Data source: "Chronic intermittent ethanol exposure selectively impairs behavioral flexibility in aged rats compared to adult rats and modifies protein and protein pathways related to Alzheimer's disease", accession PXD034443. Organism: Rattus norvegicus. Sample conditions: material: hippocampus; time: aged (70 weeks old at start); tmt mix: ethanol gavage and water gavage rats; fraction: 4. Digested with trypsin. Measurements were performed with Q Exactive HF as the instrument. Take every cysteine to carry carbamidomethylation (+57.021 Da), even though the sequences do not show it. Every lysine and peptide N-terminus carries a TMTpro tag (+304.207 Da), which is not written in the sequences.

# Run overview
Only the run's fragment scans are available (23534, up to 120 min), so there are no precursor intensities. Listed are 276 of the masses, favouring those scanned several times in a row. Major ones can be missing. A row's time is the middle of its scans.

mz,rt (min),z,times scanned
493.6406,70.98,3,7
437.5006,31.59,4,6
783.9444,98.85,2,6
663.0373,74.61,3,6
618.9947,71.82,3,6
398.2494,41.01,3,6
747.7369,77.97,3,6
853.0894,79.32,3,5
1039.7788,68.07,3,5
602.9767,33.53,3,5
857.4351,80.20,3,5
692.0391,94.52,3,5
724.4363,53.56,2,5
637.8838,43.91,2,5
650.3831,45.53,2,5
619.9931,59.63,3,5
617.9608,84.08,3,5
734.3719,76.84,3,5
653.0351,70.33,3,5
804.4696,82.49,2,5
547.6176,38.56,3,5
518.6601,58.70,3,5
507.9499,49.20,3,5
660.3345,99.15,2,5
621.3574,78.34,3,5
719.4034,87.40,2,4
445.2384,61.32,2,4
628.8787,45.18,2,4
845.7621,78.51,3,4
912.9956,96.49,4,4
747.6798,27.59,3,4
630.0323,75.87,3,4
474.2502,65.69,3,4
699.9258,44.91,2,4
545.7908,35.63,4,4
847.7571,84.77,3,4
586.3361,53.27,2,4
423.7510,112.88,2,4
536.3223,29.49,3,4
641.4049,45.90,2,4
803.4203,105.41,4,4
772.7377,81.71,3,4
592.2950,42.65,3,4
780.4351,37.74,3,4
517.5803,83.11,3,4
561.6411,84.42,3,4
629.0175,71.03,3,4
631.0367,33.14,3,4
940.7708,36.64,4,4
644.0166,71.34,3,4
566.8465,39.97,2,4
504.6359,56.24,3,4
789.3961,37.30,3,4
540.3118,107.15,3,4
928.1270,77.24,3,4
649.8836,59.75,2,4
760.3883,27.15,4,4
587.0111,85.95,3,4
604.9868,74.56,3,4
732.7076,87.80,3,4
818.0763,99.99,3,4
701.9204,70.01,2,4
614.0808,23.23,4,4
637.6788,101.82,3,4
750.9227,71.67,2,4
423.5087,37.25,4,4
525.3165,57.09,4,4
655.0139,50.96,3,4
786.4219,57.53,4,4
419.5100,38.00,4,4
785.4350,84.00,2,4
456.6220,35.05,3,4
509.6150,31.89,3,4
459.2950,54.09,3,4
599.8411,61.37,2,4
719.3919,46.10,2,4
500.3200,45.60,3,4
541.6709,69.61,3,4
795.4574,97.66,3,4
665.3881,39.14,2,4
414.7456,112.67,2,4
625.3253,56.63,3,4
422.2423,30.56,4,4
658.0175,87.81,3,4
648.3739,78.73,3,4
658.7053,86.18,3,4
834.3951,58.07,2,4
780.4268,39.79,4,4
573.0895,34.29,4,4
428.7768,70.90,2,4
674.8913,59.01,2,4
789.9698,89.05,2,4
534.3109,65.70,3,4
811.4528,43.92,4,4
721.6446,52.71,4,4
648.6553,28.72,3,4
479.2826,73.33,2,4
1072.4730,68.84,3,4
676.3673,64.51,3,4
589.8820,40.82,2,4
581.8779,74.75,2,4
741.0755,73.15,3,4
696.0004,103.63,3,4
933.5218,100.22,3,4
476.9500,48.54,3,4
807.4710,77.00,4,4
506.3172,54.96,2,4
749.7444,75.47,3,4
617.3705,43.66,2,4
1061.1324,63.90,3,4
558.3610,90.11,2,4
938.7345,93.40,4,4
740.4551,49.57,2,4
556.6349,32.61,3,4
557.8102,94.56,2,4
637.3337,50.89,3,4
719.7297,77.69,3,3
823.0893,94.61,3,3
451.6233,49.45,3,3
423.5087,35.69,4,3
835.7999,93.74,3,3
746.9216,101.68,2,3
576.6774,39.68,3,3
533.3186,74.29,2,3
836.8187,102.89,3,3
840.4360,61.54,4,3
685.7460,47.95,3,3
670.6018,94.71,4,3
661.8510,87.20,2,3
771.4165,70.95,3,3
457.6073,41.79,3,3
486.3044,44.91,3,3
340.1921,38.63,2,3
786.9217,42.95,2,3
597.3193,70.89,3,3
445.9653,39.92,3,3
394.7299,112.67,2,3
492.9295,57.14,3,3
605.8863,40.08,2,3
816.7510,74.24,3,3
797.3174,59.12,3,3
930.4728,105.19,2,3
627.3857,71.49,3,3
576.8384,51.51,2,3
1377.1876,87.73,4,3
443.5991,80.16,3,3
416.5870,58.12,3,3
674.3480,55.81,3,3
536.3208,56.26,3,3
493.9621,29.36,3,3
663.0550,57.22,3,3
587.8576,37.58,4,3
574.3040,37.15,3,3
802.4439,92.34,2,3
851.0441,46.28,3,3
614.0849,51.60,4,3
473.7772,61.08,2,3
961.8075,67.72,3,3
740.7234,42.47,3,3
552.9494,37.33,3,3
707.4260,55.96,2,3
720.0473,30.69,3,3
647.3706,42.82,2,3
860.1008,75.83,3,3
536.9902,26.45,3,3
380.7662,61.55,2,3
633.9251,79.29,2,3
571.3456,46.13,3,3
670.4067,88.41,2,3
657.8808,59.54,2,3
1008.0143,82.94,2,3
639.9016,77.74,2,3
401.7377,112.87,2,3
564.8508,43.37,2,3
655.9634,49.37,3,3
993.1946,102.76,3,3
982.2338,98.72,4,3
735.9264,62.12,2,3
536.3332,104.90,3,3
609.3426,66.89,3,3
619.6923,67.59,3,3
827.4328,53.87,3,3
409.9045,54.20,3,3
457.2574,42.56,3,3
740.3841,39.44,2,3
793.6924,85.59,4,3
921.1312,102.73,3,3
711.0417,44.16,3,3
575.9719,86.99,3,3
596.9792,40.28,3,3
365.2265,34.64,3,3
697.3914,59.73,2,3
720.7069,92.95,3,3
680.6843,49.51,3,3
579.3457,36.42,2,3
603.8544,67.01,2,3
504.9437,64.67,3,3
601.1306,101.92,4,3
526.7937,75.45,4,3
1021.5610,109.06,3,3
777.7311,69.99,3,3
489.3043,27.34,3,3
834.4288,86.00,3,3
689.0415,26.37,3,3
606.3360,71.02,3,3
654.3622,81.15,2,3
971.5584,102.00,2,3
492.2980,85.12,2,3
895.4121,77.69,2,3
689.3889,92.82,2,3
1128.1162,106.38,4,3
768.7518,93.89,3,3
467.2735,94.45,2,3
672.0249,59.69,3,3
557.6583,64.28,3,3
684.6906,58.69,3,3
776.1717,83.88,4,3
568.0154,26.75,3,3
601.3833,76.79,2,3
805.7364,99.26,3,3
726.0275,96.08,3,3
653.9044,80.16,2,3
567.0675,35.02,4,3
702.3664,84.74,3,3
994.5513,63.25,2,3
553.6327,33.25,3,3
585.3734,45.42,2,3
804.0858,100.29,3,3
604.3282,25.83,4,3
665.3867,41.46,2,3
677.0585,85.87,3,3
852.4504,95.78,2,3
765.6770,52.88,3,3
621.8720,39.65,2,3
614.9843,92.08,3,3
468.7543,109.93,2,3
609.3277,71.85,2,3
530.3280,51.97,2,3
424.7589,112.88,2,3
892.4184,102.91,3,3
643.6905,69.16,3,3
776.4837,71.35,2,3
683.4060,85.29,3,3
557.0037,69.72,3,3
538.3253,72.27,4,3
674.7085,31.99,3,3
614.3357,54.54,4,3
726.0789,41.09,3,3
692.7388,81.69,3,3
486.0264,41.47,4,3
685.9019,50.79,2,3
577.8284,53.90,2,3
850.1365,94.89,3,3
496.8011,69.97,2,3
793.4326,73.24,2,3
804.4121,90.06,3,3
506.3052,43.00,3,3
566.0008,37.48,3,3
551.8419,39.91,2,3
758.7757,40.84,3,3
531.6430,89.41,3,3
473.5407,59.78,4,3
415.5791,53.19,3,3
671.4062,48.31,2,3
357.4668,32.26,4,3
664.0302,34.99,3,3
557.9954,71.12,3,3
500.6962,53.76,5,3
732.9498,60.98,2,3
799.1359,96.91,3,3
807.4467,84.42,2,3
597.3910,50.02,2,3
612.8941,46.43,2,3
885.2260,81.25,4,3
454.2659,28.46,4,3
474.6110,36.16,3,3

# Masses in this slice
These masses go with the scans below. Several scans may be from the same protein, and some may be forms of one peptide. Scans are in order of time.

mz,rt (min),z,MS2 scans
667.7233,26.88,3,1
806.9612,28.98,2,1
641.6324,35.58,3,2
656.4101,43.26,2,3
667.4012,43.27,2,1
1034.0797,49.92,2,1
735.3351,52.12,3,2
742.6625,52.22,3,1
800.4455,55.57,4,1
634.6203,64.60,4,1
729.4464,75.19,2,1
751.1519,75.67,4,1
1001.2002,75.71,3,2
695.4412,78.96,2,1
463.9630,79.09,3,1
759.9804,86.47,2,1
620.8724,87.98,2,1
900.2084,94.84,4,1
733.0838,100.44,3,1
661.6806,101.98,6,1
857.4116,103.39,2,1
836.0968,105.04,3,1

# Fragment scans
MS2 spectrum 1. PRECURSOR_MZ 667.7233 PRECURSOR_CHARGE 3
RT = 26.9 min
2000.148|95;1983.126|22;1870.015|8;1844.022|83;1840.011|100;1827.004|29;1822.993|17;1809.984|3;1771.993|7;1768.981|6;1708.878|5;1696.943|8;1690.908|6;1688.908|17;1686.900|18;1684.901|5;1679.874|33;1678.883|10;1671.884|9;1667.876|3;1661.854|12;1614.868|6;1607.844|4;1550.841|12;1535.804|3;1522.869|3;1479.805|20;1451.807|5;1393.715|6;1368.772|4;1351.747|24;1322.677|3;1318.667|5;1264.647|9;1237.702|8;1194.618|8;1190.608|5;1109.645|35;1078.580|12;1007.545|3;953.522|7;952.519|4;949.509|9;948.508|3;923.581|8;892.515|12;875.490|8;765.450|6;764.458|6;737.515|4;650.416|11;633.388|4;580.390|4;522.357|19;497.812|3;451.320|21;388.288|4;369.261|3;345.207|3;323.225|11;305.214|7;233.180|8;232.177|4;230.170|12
Possible peptides:
1. KGEAN[Deamidated]QNQAK	confident, 99%
From: Ribosome-binding protein 1 (Rrbp1, F1M853)
Fragment annotation:
b5+: 1109.65
b7+: 1351.75
y1+: 451.32
b8+: 1479.81
y2+: 522.36
y5+: 892.52
b9+: 1550.84
y7+: 1078.58
y3+: 650.42
y9+: 1264.65
b6+: 1237.70
b3+: 923.58
y5-NH3+: 875.49
tag ion: 305.21
y4+: 764.46
y8-NH3+: 1190.61
a8+: 1451.81
y3-NH3+: 633.39
b1+: 737.52
y6+: 1007.55
b1++: 369.26
b4++: 497.81

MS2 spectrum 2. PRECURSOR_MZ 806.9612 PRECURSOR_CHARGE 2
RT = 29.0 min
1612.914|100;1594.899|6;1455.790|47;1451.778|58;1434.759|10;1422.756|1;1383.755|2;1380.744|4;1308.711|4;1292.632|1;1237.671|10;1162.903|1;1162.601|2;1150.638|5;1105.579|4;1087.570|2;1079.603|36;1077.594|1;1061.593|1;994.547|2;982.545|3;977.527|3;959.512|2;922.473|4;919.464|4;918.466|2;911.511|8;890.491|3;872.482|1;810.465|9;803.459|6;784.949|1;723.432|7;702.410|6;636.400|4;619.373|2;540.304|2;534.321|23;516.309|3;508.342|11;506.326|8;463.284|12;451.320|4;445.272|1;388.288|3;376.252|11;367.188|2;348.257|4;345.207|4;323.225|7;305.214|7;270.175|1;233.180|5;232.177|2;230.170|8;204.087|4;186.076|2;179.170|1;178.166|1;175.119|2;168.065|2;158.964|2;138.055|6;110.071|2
Possible peptides:
1. ASAPATSSQGK	confident, 99%
From: Ribosome-binding protein 1 (Rrbp1, F1M853)
Fragment annotation:
prec+: 1612.91
y8+: 1079.60
b3+: 534.32
b2+: 463.28
y2+: 508.34
b1+: 376.25
y10+: 1237.67
y5+: 810.47
y6+: 911.51
a3+: 506.33
y4+: 723.43
tag ion: 305.21
b5+: 702.41
b6+: 803.46
y9+: 1150.64
a1+: 348.26
y1+: 451.32
b9+: 1105.58
y3+: 636.40
y7+: 982.55
b8+: 977.53
b7+: 890.49
b3-H2O+: 516.31
y8++: 540.30
b10+: 1162.60
b8-H2O+: 959.51
y3-NH3+: 619.37
b9-H2O+: 1087.57
y8-H2O+: 1061.59
b7-H2O+: 872.48
b2-H2O+: 445.27

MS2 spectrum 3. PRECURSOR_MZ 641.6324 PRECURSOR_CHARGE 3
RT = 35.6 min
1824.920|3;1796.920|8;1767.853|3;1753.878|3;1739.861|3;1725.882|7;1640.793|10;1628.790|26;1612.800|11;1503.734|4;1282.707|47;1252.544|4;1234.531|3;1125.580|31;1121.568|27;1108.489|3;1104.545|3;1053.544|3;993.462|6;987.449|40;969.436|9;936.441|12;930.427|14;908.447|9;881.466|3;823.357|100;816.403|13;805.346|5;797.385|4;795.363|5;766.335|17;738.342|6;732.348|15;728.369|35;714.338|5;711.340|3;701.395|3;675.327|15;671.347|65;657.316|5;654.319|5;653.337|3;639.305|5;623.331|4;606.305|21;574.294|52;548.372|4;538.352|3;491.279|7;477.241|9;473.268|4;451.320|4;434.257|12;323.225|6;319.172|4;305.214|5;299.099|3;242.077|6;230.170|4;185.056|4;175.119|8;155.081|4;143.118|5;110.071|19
Possible peptides:
1. EGDCGLGDSGPPGTSGR	confident, 99%
From: Carboxypeptidase D (Cpd, Q9JHW1)
Fragment annotation:
b5+: 823.36
y7+: 671.35
y6+: 574.29
y11+: 987.45
y8+: 728.37
b3+: 606.31
b4+: 766.34
y10+: 930.43
b6+: 936.44
b1+: 434.26
a6+: 908.45
y5+: 477.24
y11-H2O+: 969.44
y1+: 175.12
b2+: 491.28
b7+: 993.46
a4+: 738.34
a5+: 795.36
tag ion: 305.21
y7-NH3+: 654.32
b5-H2O+: 805.35
b10+: 1252.54
b2-H2O+: 473.27
internal GP: 155.08
y3+: 319.17
y9-H2O+: 797.39
b8+: 1108.49
y7-H2O+: 653.34
y8-NH3+: 711.34
b10-H2O+: 1234.53

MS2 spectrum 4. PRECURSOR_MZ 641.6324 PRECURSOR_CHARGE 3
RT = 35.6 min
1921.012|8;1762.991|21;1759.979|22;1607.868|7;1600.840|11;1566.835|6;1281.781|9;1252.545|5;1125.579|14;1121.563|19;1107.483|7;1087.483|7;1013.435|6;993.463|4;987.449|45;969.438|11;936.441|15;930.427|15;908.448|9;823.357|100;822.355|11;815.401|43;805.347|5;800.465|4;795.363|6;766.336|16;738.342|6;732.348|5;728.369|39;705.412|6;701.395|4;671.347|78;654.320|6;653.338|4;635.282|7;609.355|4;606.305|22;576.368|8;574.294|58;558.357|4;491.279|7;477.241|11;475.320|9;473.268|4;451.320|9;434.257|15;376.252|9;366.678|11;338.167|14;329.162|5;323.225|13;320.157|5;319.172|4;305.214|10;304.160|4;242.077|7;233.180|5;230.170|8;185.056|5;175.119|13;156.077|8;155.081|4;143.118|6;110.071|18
The same precursor as scan 3 and at about the same time. Recurring here: scan 3's y1+, y3+, y5+, y6+, y7+, y8+, y10+ and y11+.
Possible peptides:
1. EGDCGLGDSGPPGTSGR	confident, 99%
From: Carboxypeptidase D (Cpd, Q9JHW1)
Fragment annotation:
b5+: 823.36
y7+: 671.35
y6+: 574.29
y11+: 987.45
y9+: 815.40
y8+: 728.37
b3+: 606.31
b4+: 766.34
y10+: 930.43
b1+: 434.26
b6+: 936.44
y1+: 175.12
y5+: 477.24
y11-H2O+: 969.44
tag ion: 305.21
a6+: 908.45
b2+: 491.28
y7-NH3+: 654.32
a4+: 738.34
a5+: 795.36
b5-H2O+: 805.35
b10+: 1252.55
internal GP: 155.08
b2-H2O+: 473.27
b7+: 993.46
y3+: 319.17
y7-H2O+: 653.34

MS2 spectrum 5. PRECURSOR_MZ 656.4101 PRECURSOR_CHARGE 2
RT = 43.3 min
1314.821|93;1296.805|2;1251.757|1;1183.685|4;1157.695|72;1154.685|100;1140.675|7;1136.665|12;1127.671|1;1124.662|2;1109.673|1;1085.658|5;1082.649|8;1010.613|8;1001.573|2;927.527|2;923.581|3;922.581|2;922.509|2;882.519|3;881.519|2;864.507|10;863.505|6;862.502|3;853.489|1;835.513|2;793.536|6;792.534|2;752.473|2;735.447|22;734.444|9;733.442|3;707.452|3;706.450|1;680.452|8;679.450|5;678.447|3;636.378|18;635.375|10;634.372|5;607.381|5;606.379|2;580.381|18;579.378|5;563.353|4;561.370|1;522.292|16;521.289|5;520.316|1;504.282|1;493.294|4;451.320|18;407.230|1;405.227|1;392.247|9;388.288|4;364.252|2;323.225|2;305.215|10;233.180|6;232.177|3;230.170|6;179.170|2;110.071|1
Possible peptides:
1. SELVAGK	probable, 90%
From: REST corepressor 2 (Rcor2, A0A8L2UQT1)
Fragment annotation:
y1+: 451.32
tag ion: 305.22
b1+: 392.25
y3+: 579.38
b2+: 521.29
b3+: 634.37
a2+: 493.29
b4+: 733.44
y4+: 678.45
a1+: 364.25
a3+: 606.38
y3-H2O+: 561.37

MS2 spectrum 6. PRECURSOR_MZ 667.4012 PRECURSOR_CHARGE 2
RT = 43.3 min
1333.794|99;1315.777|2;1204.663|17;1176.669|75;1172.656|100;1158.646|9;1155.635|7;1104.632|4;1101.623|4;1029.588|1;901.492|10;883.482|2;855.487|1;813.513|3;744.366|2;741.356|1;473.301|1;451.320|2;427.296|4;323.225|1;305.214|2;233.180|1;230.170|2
Possible peptides: unidentified

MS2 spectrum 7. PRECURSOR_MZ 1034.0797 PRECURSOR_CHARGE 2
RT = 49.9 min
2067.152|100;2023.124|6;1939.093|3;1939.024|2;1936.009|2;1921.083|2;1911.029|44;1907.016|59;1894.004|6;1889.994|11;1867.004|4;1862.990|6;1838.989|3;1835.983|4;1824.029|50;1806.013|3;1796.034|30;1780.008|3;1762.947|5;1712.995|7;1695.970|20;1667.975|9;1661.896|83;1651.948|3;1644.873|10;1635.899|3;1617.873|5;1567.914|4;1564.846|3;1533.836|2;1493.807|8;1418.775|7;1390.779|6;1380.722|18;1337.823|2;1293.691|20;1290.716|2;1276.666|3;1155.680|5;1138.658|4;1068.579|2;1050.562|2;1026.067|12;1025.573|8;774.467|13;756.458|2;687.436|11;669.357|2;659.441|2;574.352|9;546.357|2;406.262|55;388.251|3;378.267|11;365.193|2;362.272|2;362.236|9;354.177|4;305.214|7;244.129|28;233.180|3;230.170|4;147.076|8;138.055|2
Possible peptides:
1. TPALSPQRPLTTQQPQ	confident, 99%
From: Synapsin-2 (Syn2, Q63537)
Fragment annotation:
prec+: 2067.15
y15+: 1661.90
b1+: 406.26
b14+: 1824.03
a14+: 1796.03
y2+: 244.13
b13+: 1695.97
y11+: 1293.69
y12+: 1380.72
b5+: 774.47
prec-NH3++ isotope: 1026.07
a1+: 378.27
b4+: 687.44
y15-NH3+: 1644.87
b3+: 574.35
a13+: 1667.98
prec-NH3++: 1025.57
y13+: 1493.81
y1+: 147.08
tag ion: 305.21
b8+: 1155.68
b12+: 1567.91
b8-NH3+: 1138.66
y3-H2O+: 354.18
y14+: 1564.85
b14-H2O+: 1806.01
y11-NH3+: 1276.67
a4+: 659.44
internal PLTTQQ: 669.36
y9+: 1068.58
y9-H2O+: 1050.56
a3+: 546.36
b15+: 1921.08
b5-H2O+: 756.46

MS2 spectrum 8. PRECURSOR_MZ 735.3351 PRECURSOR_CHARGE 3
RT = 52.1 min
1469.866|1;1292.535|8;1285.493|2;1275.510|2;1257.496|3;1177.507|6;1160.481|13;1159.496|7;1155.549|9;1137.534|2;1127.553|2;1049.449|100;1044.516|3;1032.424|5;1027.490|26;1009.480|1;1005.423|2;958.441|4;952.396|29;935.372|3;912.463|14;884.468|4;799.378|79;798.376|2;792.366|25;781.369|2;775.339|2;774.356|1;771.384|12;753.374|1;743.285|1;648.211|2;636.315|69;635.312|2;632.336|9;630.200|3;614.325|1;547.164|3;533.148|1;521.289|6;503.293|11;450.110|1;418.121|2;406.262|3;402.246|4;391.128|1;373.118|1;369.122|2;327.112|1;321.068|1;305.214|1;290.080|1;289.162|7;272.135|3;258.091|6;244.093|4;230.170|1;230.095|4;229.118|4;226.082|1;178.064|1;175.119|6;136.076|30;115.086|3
Possible peptides:
1. TDDYLDQPCCETINR	confident, 99%
From: Rab GDP dissociation inhibitor beta (Gdi2, P50399)
Fragment annotation:
y8+: 1049.45
b4+: 799.38
b3+: 636.32
imm Y: 136.08
y7+: 952.40
b6+: 1027.49
y6+: 792.37
b5+: 912.46
y9-NH3+: 1160.48
a4+: 771.38
y4+: 503.29
y5+: 632.34
b7+: 1155.55
y10+: 1292.54
y2+: 289.16
y9-H2O+: 1159.50
b2+: 521.29
y1+: 175.12
internal PC: 258.09
y9+: 1177.51
y8-NH3+: 1032.42
internal PC-CO: 230.10
a5+: 884.47
y3+: 402.25
internal LD: 229.12
internal DQ: 244.09
b1+: 406.26
y7-NH3+: 935.37
y2-NH3+: 272.14
internal PCCE: 547.16
y10-NH3+: 1275.51
a7+: 1127.55
y6-NH3+: 775.34
internal PCC: 418.12
internal PCCET: 648.21
b4-H2O+: 781.37
b7-H2O+: 1137.53
y5-H2O+: 614.33
internal CET: 391.13
internal CET-H2O: 373.12
b6-H2O+: 1009.48
internal CCE: 450.11
tag ion: 305.21
internal CC: 321.07
internal CE: 290.08
y6-H2O+: 774.36

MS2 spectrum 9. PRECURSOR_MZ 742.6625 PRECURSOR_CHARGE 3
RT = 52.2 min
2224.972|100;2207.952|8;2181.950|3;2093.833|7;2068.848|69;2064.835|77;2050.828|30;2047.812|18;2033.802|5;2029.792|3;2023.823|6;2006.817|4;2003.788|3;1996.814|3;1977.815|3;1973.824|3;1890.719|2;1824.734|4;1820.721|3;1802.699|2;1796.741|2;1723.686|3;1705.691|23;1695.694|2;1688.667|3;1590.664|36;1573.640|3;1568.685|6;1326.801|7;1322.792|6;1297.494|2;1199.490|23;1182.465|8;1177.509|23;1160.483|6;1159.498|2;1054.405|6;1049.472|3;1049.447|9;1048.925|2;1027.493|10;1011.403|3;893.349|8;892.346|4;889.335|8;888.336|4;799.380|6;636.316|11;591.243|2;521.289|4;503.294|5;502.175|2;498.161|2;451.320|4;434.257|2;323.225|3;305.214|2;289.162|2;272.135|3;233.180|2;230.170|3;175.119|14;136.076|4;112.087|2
Relative to scan 8, the neutral mass is about 21.98 Da heavier. Shared peaks include that scan's b2+, b3+, b4+, y1+, y2+, y4+ and y8+. Moved by the same mass: scan 8's b6+ to 1049.47.
Possible peptides:
1. TDDYLDQPCCETINR with a sodium ion in place of a proton (+21.982 Da); the site is not settled	probable, 90%
From: Rab GDP dissociation inhibitor beta (Gdi2, P50399)
Fragment annotation:
y12+: 1590.66
y13+: 1705.69
y1+: 175.12
b3+: 636.32
y8+: 1049.45
b4+: 799.38
y4+: 503.29
b12+: 1824.73
b2+: 521.29
imm Y: 136.08
y14+: 1820.72
b6+: 1049.47
y2-NH3+: 272.14
y12-NH3+: 1573.64
y13-NH3+: 1688.67
b11+: 1723.69
imm R-NH3: 112.09
y10-NH3+: 1297.49
a12+: 1796.74
a11+: 1695.69
tag ion: 305.21
y2+: 289.16
y14-H2O+: 1802.70

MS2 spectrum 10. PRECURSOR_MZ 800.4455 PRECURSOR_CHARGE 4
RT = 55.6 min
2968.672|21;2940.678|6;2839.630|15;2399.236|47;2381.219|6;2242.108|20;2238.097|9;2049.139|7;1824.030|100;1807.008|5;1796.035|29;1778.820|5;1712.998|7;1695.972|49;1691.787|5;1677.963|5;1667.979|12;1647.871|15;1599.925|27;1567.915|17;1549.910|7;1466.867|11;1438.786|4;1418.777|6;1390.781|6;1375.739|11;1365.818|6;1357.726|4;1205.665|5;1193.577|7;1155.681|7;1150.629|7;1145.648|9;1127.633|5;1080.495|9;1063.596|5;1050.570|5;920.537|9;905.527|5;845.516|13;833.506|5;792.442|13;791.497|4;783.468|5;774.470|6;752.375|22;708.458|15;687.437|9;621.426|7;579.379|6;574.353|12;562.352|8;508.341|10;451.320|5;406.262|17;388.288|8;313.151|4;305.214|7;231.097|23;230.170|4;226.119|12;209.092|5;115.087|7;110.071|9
Compared with scan 7, this peptide measures about 1131.61 Da heavier. Shared peaks include scan 7's b1+, b3+, b4+, b5+, b8+, b12+, b13+ and b14+. Shifted by that mass: scan 7's y2+ to 1375.74 (y10+ here).
Possible peptides:
1. TPALSPQRPLTTQQPQSGTLKEPD	confident, 99%
From: Synapsin-2 (Syn2, Q63537)
Fragment annotation:
b14+: 1824.03
b13+: 1695.97
a14+: 1796.04
y2+: 231.10
b22+: 2968.67
b1+: 406.26
b12+: 1567.92
b21+: 2839.63
y4+: 792.44
a13+: 1667.98
b3+: 574.35
internal PQ: 226.12
b11+: 1466.87
y10+: 1375.74
b4+: 687.44
internal KE: 562.35
tag ion: 305.21
b12-H2O+: 1549.91
y8+: 1150.63
b8+: 1155.68
b16+: 2049.14
b5+: 774.47
a22+: 2940.68
b10+: 1365.82
y7+: 1063.60
b14-NH3+: 1807.01
b13-H2O+: 1677.96
y5+: 905.53
internal SPQ: 313.15
y10-H2O+: 1357.73

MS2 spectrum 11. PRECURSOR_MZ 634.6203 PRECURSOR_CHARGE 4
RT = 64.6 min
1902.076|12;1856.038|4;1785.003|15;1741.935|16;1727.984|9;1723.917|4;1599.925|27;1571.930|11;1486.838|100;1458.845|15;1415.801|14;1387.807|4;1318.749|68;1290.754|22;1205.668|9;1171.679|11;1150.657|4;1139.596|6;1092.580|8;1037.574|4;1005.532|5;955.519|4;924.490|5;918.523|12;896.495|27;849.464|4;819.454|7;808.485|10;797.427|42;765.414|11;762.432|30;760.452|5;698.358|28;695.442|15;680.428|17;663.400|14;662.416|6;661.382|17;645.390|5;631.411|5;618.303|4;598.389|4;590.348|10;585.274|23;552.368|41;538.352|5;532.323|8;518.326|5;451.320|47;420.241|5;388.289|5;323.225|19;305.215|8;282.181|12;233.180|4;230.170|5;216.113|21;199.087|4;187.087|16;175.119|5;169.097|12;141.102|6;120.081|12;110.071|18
Possible peptides:
1. PALLHSTFFPALQGAQTK	confident, 99%
From: Tryptophan--tRNA ligase, cytoplasmic (Wars1, Q6P7B0)
Fragment annotation:
b11+: 1486.84
b9+: 1318.75
y1+: 451.32
y2+: 552.37
b12+: 1599.93
a9+: 1290.75
imm H: 110.07
y3+: 680.43
a11+: 1458.85
b14+: 1785.00
b10+: 1415.80
y3-NH3+: 663.40
internal PAL: 282.18
imm F: 120.08
internal PA: 169.10
a12+: 1571.93
b8+: 1171.68
y5+: 808.49
b13+: 1727.98
tag ion: 305.22
y3-H2O+: 662.42
internal PA-CO: 141.10
a10+: 1387.81
b15+: 1856.04

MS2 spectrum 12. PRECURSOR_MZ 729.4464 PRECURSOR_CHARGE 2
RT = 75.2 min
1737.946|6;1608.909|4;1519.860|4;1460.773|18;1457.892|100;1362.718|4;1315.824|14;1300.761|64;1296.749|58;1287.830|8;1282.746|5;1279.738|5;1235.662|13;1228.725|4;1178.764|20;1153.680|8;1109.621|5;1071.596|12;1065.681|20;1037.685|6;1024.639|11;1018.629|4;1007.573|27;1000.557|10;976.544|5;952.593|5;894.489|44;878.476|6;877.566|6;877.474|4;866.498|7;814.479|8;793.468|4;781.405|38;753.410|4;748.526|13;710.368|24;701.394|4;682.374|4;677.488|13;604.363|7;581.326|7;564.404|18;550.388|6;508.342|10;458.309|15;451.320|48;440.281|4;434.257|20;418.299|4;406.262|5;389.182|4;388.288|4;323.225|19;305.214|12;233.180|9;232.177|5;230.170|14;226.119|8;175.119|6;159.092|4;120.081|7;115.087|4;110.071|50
Possible peptides:
1. EFEALIK	confident, 99%
From: Carboxypeptidase D (Cpd, Q9JHW1)
Fragment annotation:
prec+: 1457.89
y1+: 451.32
b5+: 894.49
b4+: 781.41
b6+: 1007.57
b3+: 710.37
b1+: 434.26
y2+: 564.40
y4+: 748.53
y3+: 677.49
tag ion: 305.21
y6+: 1024.64
b2+: 581.33
imm F: 120.08
a5+: 866.50
y5+: 877.57
a1+: 406.26
a3+: 682.37
a4+: 753.41

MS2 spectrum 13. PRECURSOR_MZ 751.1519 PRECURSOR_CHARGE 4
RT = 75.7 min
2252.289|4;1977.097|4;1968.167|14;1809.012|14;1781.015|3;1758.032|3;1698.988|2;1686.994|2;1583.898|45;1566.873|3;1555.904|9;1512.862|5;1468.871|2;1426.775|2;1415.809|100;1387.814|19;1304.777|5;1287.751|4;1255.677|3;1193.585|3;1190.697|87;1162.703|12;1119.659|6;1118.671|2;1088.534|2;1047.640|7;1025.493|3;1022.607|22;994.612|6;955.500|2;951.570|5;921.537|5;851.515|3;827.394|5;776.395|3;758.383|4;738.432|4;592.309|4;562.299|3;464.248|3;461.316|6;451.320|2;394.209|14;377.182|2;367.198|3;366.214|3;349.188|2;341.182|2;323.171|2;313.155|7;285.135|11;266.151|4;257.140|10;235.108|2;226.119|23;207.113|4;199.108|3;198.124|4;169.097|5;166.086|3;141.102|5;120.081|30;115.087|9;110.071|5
Possible peptides:
1. RPPPAQAPAPQPAPQPAPTPSVGSSFF	confident, 99%
From: Synapsin-2 (Syn2, Q63537)
Fragment annotation:
b11+: 1415.81
b9+: 1190.70
b13+: 1583.90
imm F: 120.08
internal PQ: 226.12
b7+: 1022.61
a11+: 1387.81
internal PPAQ: 394.21
b15+: 1809.01
a9+: 1162.70
a13+: 1555.90
y2+: 313.16
b1+: 461.32
b8+: 1119.66
a7+: 994.61
y8+: 827.39
b6+: 951.57
b12+: 1512.86
internal PA: 169.10
internal PA-CO: 141.10
b17+: 1977.10
internal SF-CO: 207.11
b10+: 1287.75
internal PQPAPT: 592.31
internal PQ-CO: 198.12
internal PPA: 266.15
y1+: 166.09
internal PAPT: 367.20
b13-NH3+: 1566.87
y12+: 1193.59
y10+: 1025.49
internal PT: 199.11
internal PPPAQA: 562.30
a15+: 1781.02
internal PAPTP: 464.25
internal PQP: 323.17
internal SF: 235.11
internal PSVG: 341.18

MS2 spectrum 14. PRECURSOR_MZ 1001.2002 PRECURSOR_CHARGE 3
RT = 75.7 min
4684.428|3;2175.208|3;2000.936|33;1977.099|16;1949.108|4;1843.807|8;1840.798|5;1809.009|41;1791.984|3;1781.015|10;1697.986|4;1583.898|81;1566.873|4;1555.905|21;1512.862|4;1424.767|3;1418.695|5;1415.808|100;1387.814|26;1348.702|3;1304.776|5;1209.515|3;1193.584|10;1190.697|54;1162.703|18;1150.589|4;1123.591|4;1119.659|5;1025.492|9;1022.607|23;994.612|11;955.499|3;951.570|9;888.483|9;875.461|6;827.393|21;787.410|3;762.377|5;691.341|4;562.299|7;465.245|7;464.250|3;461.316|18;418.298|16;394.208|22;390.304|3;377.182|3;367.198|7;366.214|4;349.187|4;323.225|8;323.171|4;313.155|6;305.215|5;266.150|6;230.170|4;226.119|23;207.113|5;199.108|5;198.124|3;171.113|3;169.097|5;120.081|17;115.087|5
Same neutral mass as scan 13, at another charge and at about the same time. Recurring here: that scan's b12+, b13+, b15+, b17+, y2+, y8+, y10+ and y12+.
Possible peptides:
1. RPPPAQAPAPQPAPQPAPTPSVGSSFF	probable, 90%
From: Synapsin-2 (Syn2, Q63537)
Fragment annotation:
b11+: 1415.81
b13+: 1583.90
b9+: 1190.70
b15+: 1809.01
a11+: 1387.81
internal PQ: 226.12
b7+: 1022.61
internal PPAQ: 394.21
a13+: 1555.91
y8+: 827.39
a9+: 1162.70
b1+: 461.32
imm F: 120.08
b17+: 1977.10
a7+: 994.61
a15+: 1781.02
y12+: 1193.58
b6+: 951.57
y10+: 1025.49
internal PPAQA: 465.25
internal PAPT: 367.20
internal PPPAQA: 562.30
internal PPA: 266.15
y2+: 313.16
tag ion: 305.22
y14+: 1418.70
internal PA: 169.10
internal PT: 199.11
b8+: 1119.66
b12+: 1512.86
b13-NH3+: 1566.87
a17+: 1949.11
internal PQP: 323.17
internal PQ-CO: 198.12
internal PAPTP: 464.25
b19+: 2175.21
b15-NH3+: 1791.98
internal PT-CO: 171.11

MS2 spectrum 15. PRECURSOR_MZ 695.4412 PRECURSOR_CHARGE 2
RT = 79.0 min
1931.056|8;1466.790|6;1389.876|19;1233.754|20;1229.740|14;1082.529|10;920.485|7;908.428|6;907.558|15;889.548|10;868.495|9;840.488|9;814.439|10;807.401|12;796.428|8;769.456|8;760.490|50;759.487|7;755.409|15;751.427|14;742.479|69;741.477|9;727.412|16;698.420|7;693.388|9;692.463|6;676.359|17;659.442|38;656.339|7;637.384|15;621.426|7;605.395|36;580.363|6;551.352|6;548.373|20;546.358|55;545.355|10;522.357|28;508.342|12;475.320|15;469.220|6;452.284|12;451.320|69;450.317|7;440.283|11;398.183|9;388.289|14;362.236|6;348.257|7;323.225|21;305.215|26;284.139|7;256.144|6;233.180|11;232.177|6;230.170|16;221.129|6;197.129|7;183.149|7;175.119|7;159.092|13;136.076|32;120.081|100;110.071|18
Possible peptides:
1. FVFAAVK	confident, 98%
From: Guanine nucleotide-binding protein G(q) subunit alpha (Gnaq, P82471) (or a close relative)
Fragment annotation:
imm F: 120.08
y1+: 451.32
tag ion: 305.22
prec+: 1389.88
b1+: 452.28
b5+: 840.49
b4+: 769.46
y3+: 621.43
b3+: 698.42
b2+: 551.35
y4+: 692.46

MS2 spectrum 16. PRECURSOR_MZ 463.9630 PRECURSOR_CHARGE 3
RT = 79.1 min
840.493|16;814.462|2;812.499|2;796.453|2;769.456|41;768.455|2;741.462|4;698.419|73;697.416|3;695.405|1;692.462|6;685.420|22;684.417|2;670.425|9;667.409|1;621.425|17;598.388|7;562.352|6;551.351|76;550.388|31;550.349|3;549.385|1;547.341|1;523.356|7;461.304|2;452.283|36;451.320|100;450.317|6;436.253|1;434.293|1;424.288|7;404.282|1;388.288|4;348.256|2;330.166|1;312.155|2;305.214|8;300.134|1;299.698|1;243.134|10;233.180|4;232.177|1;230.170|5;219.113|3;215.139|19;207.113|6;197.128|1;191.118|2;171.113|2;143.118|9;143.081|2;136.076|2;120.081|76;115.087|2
Same neutral mass as scan 15, in a different charge state and at about the same time. Recurring here: scan 15's b1+, b2+, b3+, b4+, b5+, y1+, y3+ and y4+.
Possible peptides:
1. FVFAAVK	confident, 99%
From: Guanine nucleotide-binding protein G(q) subunit alpha (Gnaq, P82471) (or a close relative)
Fragment annotation:
y1+: 451.32
imm F: 120.08
b2+: 551.35
b3+: 698.42
b4+: 769.46
b1+: 452.28
y2+: 550.39
y3+: 621.43
b5+: 840.49
internal AV-CO: 143.12
a3+: 670.43
tag ion: 305.21
a2+: 523.36
a1+: 424.29
y4+: 692.46
a4+: 741.46
internal FA: 219.11
internal AA-CO: 115.09
internal FA-CO: 191.12
a5+: 812.50
internal AV: 171.11
internal AA: 143.08
y1-NH3+: 434.29

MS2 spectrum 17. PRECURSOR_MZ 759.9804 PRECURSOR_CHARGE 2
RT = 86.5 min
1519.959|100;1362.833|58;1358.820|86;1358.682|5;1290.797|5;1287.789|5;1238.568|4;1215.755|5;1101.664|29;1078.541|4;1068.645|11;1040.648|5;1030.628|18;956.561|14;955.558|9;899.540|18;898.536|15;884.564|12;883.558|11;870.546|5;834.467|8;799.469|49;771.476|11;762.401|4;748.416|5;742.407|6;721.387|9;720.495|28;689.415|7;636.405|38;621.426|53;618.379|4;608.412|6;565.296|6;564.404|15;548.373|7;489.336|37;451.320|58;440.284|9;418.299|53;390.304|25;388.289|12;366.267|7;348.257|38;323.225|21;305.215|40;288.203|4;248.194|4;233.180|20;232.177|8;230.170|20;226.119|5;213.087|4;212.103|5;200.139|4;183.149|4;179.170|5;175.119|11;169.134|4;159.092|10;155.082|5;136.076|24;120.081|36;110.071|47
Possible peptides:
1. IAFYVGLK	confident, 99%
From: Adiponectin i (C1ql2, A0A9K3Y724)
Fragment annotation:
y1+: 451.32
b1+: 418.30
y3+: 621.43
b4+: 799.47
tag ion: 305.22
b3+: 636.41
b2+: 489.34
imm F: 120.08
y7+: 1101.66
y4+: 720.50
a1+: 390.30
imm Y: 136.08
y6+: 1030.63
y2+: 564.40
b5+: 898.54
y5+ isotope: 884.56
a4+: 771.48
b7+: 1068.65
y5+: 883.56
b6+: 955.56
a3+: 608.41
a5+: 870.55
a7+: 1040.65

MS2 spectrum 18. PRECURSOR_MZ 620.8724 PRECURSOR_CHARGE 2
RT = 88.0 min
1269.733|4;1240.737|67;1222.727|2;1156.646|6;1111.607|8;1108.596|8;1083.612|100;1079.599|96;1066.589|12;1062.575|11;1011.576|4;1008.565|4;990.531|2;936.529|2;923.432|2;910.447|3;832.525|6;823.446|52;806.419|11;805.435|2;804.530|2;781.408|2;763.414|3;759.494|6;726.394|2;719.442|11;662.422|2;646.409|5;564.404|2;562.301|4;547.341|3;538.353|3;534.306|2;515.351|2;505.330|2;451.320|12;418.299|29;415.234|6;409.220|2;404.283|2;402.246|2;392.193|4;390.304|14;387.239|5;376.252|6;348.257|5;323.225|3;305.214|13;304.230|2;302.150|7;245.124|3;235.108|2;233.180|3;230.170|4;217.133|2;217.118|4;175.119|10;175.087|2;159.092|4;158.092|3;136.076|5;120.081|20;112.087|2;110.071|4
Possible peptides:
1. IPFGIFSR	confident, 99%
From: Leucine-rich repeat protein SHOC-2 (Shoc2, Q6AYI5)
Fragment annotation:
prec+: 1240.74
y7+: 823.45
b1+: 418.30
imm F: 120.08
a1+: 390.30
tag ion: 305.21
y7-NH3+: 806.42
b4+: 719.44
y1+: 175.12
internal PFG: 302.15
b5+: 832.53
internal PFGI: 415.23
y5-NH3+: 562.30
y3-NH3+: 392.19
y2-NH3+: 245.12
y1-NH3+: 158.09
y7-H2O+: 805.44
y6+: 726.39
y3+: 409.22
b2+: 515.35
imm R-NH3: 112.09
b3+: 662.42
a5+: 804.53

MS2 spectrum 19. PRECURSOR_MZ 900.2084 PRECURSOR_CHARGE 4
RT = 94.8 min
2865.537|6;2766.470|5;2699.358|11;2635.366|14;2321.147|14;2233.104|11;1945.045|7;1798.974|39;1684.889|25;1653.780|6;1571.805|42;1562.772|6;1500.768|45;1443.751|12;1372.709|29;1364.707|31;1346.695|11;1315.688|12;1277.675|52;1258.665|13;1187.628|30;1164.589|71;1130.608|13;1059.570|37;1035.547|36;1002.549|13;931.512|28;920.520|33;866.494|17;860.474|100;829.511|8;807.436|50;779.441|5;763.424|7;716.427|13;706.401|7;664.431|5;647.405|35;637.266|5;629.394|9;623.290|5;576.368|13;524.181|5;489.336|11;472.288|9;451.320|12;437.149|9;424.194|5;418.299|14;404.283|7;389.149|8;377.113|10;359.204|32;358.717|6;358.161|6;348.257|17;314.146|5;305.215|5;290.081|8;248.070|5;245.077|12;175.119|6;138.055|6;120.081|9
Possible peptides:
1. IASACLDELSCEFLLAGAGGAGAGAAPGPHLPSR	confident, 99%
From: E2 ubiquitin-conjugating enzyme (Ube2q1, F7FI50)
Fragment annotation:
y8+: 860.47
b8+: 1164.59
b9+: 1277.68
b5+: 807.44
y18+: 1500.77
y19+: 1571.81
y11+: 1059.57
b7+: 1035.55
b4+: 647.41
b6+: 920.52
y3+: 359.20
b10+: 1364.71
y13+: 1187.63
y16+: 1372.71
y9+: 931.51
y20+: 1684.89
b1+: 418.30
y25+: 2321.15
b3+: 576.37
y14+: 1258.67
y12+: 1130.61
y10+: 1002.55
internal DE: 245.08
y15+: 1315.69
y17+: 1443.75
b2+: 489.34
b10-H2O+: 1346.70
internal SCE: 377.11
internal CEF: 437.15
b4-H2O+: 629.39
y4+: 472.29
imm F: 120.08
internal CE: 290.08
internal CLD: 389.15
y6+: 706.40
y22+: 1945.05
y7+: 763.42
b12+: 1653.78
internal LDE: 358.16
y1+: 175.12
internal SC: 248.07
a5+: 779.44
tag ion: 305.22
internal SCEF: 524.18

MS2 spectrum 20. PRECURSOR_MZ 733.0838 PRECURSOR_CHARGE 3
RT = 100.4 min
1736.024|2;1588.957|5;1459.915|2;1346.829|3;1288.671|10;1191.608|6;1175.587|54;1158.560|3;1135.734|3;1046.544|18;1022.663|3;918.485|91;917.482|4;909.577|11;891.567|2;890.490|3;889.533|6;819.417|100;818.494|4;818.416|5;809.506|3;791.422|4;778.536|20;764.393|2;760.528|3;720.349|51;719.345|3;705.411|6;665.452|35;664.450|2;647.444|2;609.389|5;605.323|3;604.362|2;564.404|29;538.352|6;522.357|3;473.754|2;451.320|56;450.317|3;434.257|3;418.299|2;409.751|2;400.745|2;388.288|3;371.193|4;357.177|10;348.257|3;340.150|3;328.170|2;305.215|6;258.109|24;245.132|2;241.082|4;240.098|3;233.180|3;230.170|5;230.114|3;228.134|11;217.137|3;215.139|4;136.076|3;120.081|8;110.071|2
Possible peptides:
1. EGNDVVQELMLTLK	confident, 99%
From: Family with sequence similarity 98, member C (Fam98c, F1LQ27)
Fragment annotation:
b5+: 819.42
b6+: 918.49
y1+: 451.32
b8+: 1175.59
b4+: 720.35
y3+: 665.45
y2+: 564.40
internal QE: 258.11
y4+: 778.54
b7+: 1046.54
internal VQ: 228.13
y5+: 909.58
internal VQE: 357.18
b9+: 1288.67
tag ion: 305.22
a5+: 791.42
internal QEL: 371.19
internal LT: 215.14
y4-H2O+: 760.53
internal LM-CO: 217.14
internal QE-CO: 230.11
internal QE-H2O: 240.10
b1+: 434.26
a6+: 890.49
y6+: 1022.66
b3+: 605.32
b8-NH3+: 1158.56
internal LM: 245.13
y5-H2O+: 891.57
y3-H2O+: 647.44

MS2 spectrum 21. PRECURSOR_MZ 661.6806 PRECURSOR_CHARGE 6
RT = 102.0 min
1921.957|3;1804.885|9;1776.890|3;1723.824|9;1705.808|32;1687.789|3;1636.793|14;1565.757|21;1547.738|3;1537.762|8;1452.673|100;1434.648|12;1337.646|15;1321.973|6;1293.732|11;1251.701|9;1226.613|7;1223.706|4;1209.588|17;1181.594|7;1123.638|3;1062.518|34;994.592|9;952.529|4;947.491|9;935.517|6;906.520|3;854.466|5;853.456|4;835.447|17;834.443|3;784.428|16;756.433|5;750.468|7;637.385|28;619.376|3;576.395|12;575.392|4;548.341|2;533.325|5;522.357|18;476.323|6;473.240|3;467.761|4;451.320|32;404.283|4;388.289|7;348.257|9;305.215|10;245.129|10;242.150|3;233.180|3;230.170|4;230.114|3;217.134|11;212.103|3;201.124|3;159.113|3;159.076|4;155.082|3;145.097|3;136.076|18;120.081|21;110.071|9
Possible peptides:
1. VENHYDFQDIASVVALTQTYATAEPFIDAK	confident, 99%
From: Synapsin-2 (Syn2, Q63537)
Fragment annotation:
b9+: 1452.67
b6+: 1062.52
y1+: 451.32
b12-H2O+: 1705.81
y3+: 637.39
b10+: 1565.76
imm F: 120.08
y2+: 522.36
imm Y: 136.08
b7+: 1209.59
b4+: 784.43
b8+: 1337.65
b11+: 1636.79
internal PF-CO: 217.13
tag ion: 305.22
internal PF: 245.13
y6+: 994.59
b12+: 1723.82
b5+: 947.49
imm H: 110.07
b13-H2O+: 1804.89
a10+: 1537.76
a7+: 1181.59
y4+: 750.47
a4+: 756.43
b2+: 533.33
b1+: 404.28
internal AS: 159.08
internal PFID: 473.24
b14+: 1921.96
y7+: 1123.64
internal TQ-H2O: 212.10
a3+: 619.38
b10-H2O+: 1547.74
internal TQ: 230.11

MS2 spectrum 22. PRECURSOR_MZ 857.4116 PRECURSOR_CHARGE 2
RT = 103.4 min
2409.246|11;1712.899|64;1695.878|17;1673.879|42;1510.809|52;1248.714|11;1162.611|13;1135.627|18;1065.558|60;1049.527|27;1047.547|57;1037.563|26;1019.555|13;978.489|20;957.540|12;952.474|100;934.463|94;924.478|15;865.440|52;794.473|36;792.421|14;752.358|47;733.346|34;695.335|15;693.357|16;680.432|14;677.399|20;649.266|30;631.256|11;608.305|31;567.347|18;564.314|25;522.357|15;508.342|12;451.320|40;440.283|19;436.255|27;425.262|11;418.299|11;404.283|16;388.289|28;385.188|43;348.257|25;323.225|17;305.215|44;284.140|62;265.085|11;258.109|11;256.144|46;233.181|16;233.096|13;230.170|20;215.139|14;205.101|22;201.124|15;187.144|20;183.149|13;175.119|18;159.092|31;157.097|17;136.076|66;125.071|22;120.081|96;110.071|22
Possible peptides:
1. MGDSGLSLPWTMD	confident, 99%
From: Sulfotransferase (Sult5a1, D4ADX9)
Fragment annotation:
b7+: 952.47
b7-H2O+: 934.46
b8+: 1065.56
b8-H2O+: 1047.55
b6+: 865.44
b5+: 752.36
tag ion: 305.22
internal PWT: 385.19
imm W: 159.09
b3+: 608.31
y5+: 649.27
b1+: 436.26
a8+: 1037.56
b4+: 695.34
a7+: 924.48
b9+: 1162.61
y5-H2O+: 631.26
y2+: 265.09

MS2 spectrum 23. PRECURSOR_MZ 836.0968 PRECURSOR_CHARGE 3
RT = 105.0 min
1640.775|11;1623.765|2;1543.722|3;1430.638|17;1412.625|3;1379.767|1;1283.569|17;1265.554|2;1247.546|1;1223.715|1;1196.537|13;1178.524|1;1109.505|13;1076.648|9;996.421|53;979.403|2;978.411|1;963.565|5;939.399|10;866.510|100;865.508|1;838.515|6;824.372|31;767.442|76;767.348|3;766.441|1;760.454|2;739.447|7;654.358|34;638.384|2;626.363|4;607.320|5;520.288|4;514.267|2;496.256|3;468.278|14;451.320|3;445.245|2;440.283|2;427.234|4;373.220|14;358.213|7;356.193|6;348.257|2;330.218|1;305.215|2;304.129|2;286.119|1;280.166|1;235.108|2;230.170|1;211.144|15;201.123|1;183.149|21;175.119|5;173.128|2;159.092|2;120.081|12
Possible peptides:
1. YWLVPIFSSLGDGCSFPTR	confident, 99%
From: Palmitoyltransferase (Zdhhc20, E9PT74)
Fragment annotation:
b4+: 866.51
b3+: 767.44
y9+: 996.42
b2+: 654.36
y7+: 824.37
internal PI-CO: 183.15
y13+: 1430.64
y12+: 1283.57
internal PI: 211.14
y3+: 373.22
b1+: 468.28
y11+: 1196.54
y10+: 1109.51
imm F: 120.08
y15+: 1640.78
y8+: 939.40
b6+: 1076.65
a3+: 739.45
internal PIF: 358.21
a4+: 838.52
y3-NH3+: 356.19
b5+: 963.57
y5+: 607.32
y1+: 175.12
y4+: 520.29
a2+: 626.36
y6+: 767.35
y14+: 1543.72
y13-H2O+: 1412.63
internal PIFS: 445.25
a1+: 440.28
y12-H2O+: 1265.55
tag ion: 305.22
y9-NH3+: 979.40
imm W: 159.09
internal SL-CO: 173.13
internal FS: 235.11
y11-H2O+: 1178.52
b7+: 1223.72
b9-H2O+: 1379.77
internal SL: 201.12
y9-H2O+: 978.41

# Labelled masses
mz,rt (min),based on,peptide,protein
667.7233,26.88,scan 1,KGEAN[Deamidated]QNQAK,Rrbp1
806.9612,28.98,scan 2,ASAPATSSQGK,Rrbp1
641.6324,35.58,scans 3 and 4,EGDCGLGDSGPPGTSGR,Cpd
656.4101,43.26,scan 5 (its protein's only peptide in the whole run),SELVAGK,Rcor2 (rests on one peptide)
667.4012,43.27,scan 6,unlabelled,-
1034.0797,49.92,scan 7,TPALSPQRPLTTQQPQ,Syn2
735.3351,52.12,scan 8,TDDYLDQPCCETINR,Gdi2
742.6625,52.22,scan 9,TDDYLDQPCCETINR + a sodium ion in place of a proton (+21.982 Da) (site open),Gdi2
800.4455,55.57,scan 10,TPALSPQRPLTTQQPQSGTLKEPD,Syn2
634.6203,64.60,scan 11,PALLHSTFFPALQGAQTK,Wars1
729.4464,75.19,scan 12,EFEALIK,Cpd
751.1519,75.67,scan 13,RPPPAQAPAPQPAPQPAPTPSVGSSFF,Syn2
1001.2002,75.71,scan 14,RPPPAQAPAPQPAPQPAPTPSVGSSFF,Syn2
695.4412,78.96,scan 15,FVFAAVK,Gnaq (or a close relative)
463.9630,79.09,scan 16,FVFAAVK,Gnaq (or a close relative)
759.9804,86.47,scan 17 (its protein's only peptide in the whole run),IAFYVGLK,C1ql2 (rests on one peptide)
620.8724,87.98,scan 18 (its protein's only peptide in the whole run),IPFGIFSR,Shoc2 (rests on one peptide)
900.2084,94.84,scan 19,IASACLDELSCEFLLAGAGGAGAGAAPGPHLPSR,Ube2q1
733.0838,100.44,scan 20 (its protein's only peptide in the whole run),EGNDVVQELMLTLK,Fam98c (rests on one peptide)
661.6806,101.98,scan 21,VENHYDFQDIASVVALTQTYATAEPFIDAK,Syn2
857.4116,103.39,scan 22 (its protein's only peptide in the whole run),MGDSGLSLPWTMD,Sult5a1 (rests on one peptide)
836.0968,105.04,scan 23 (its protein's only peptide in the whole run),YWLVPIFSSLGDGCSFPTR,Zdhhc20 (rests on one peptide)

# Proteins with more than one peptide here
- Scans 1 and 2: 2 peptides of Ribosome-binding protein 1 (Rrbp1, F1M853). These scans cover residues 189-199 and 371-380 of its 1453 residues.
- Scans 3, 4 and 12: 2 peptides of Carboxypeptidase D (Cpd, Q9JHW1). These scans cover residues 192-208 and 901-907 of its 1378 residues.
- Scans 7, 10, 13, 14 and 21: 4 peptides of Synapsin-2 (Syn2, Q63537). These scans cover residues 59-85, 283-312 and 422-445 of its 586 residues.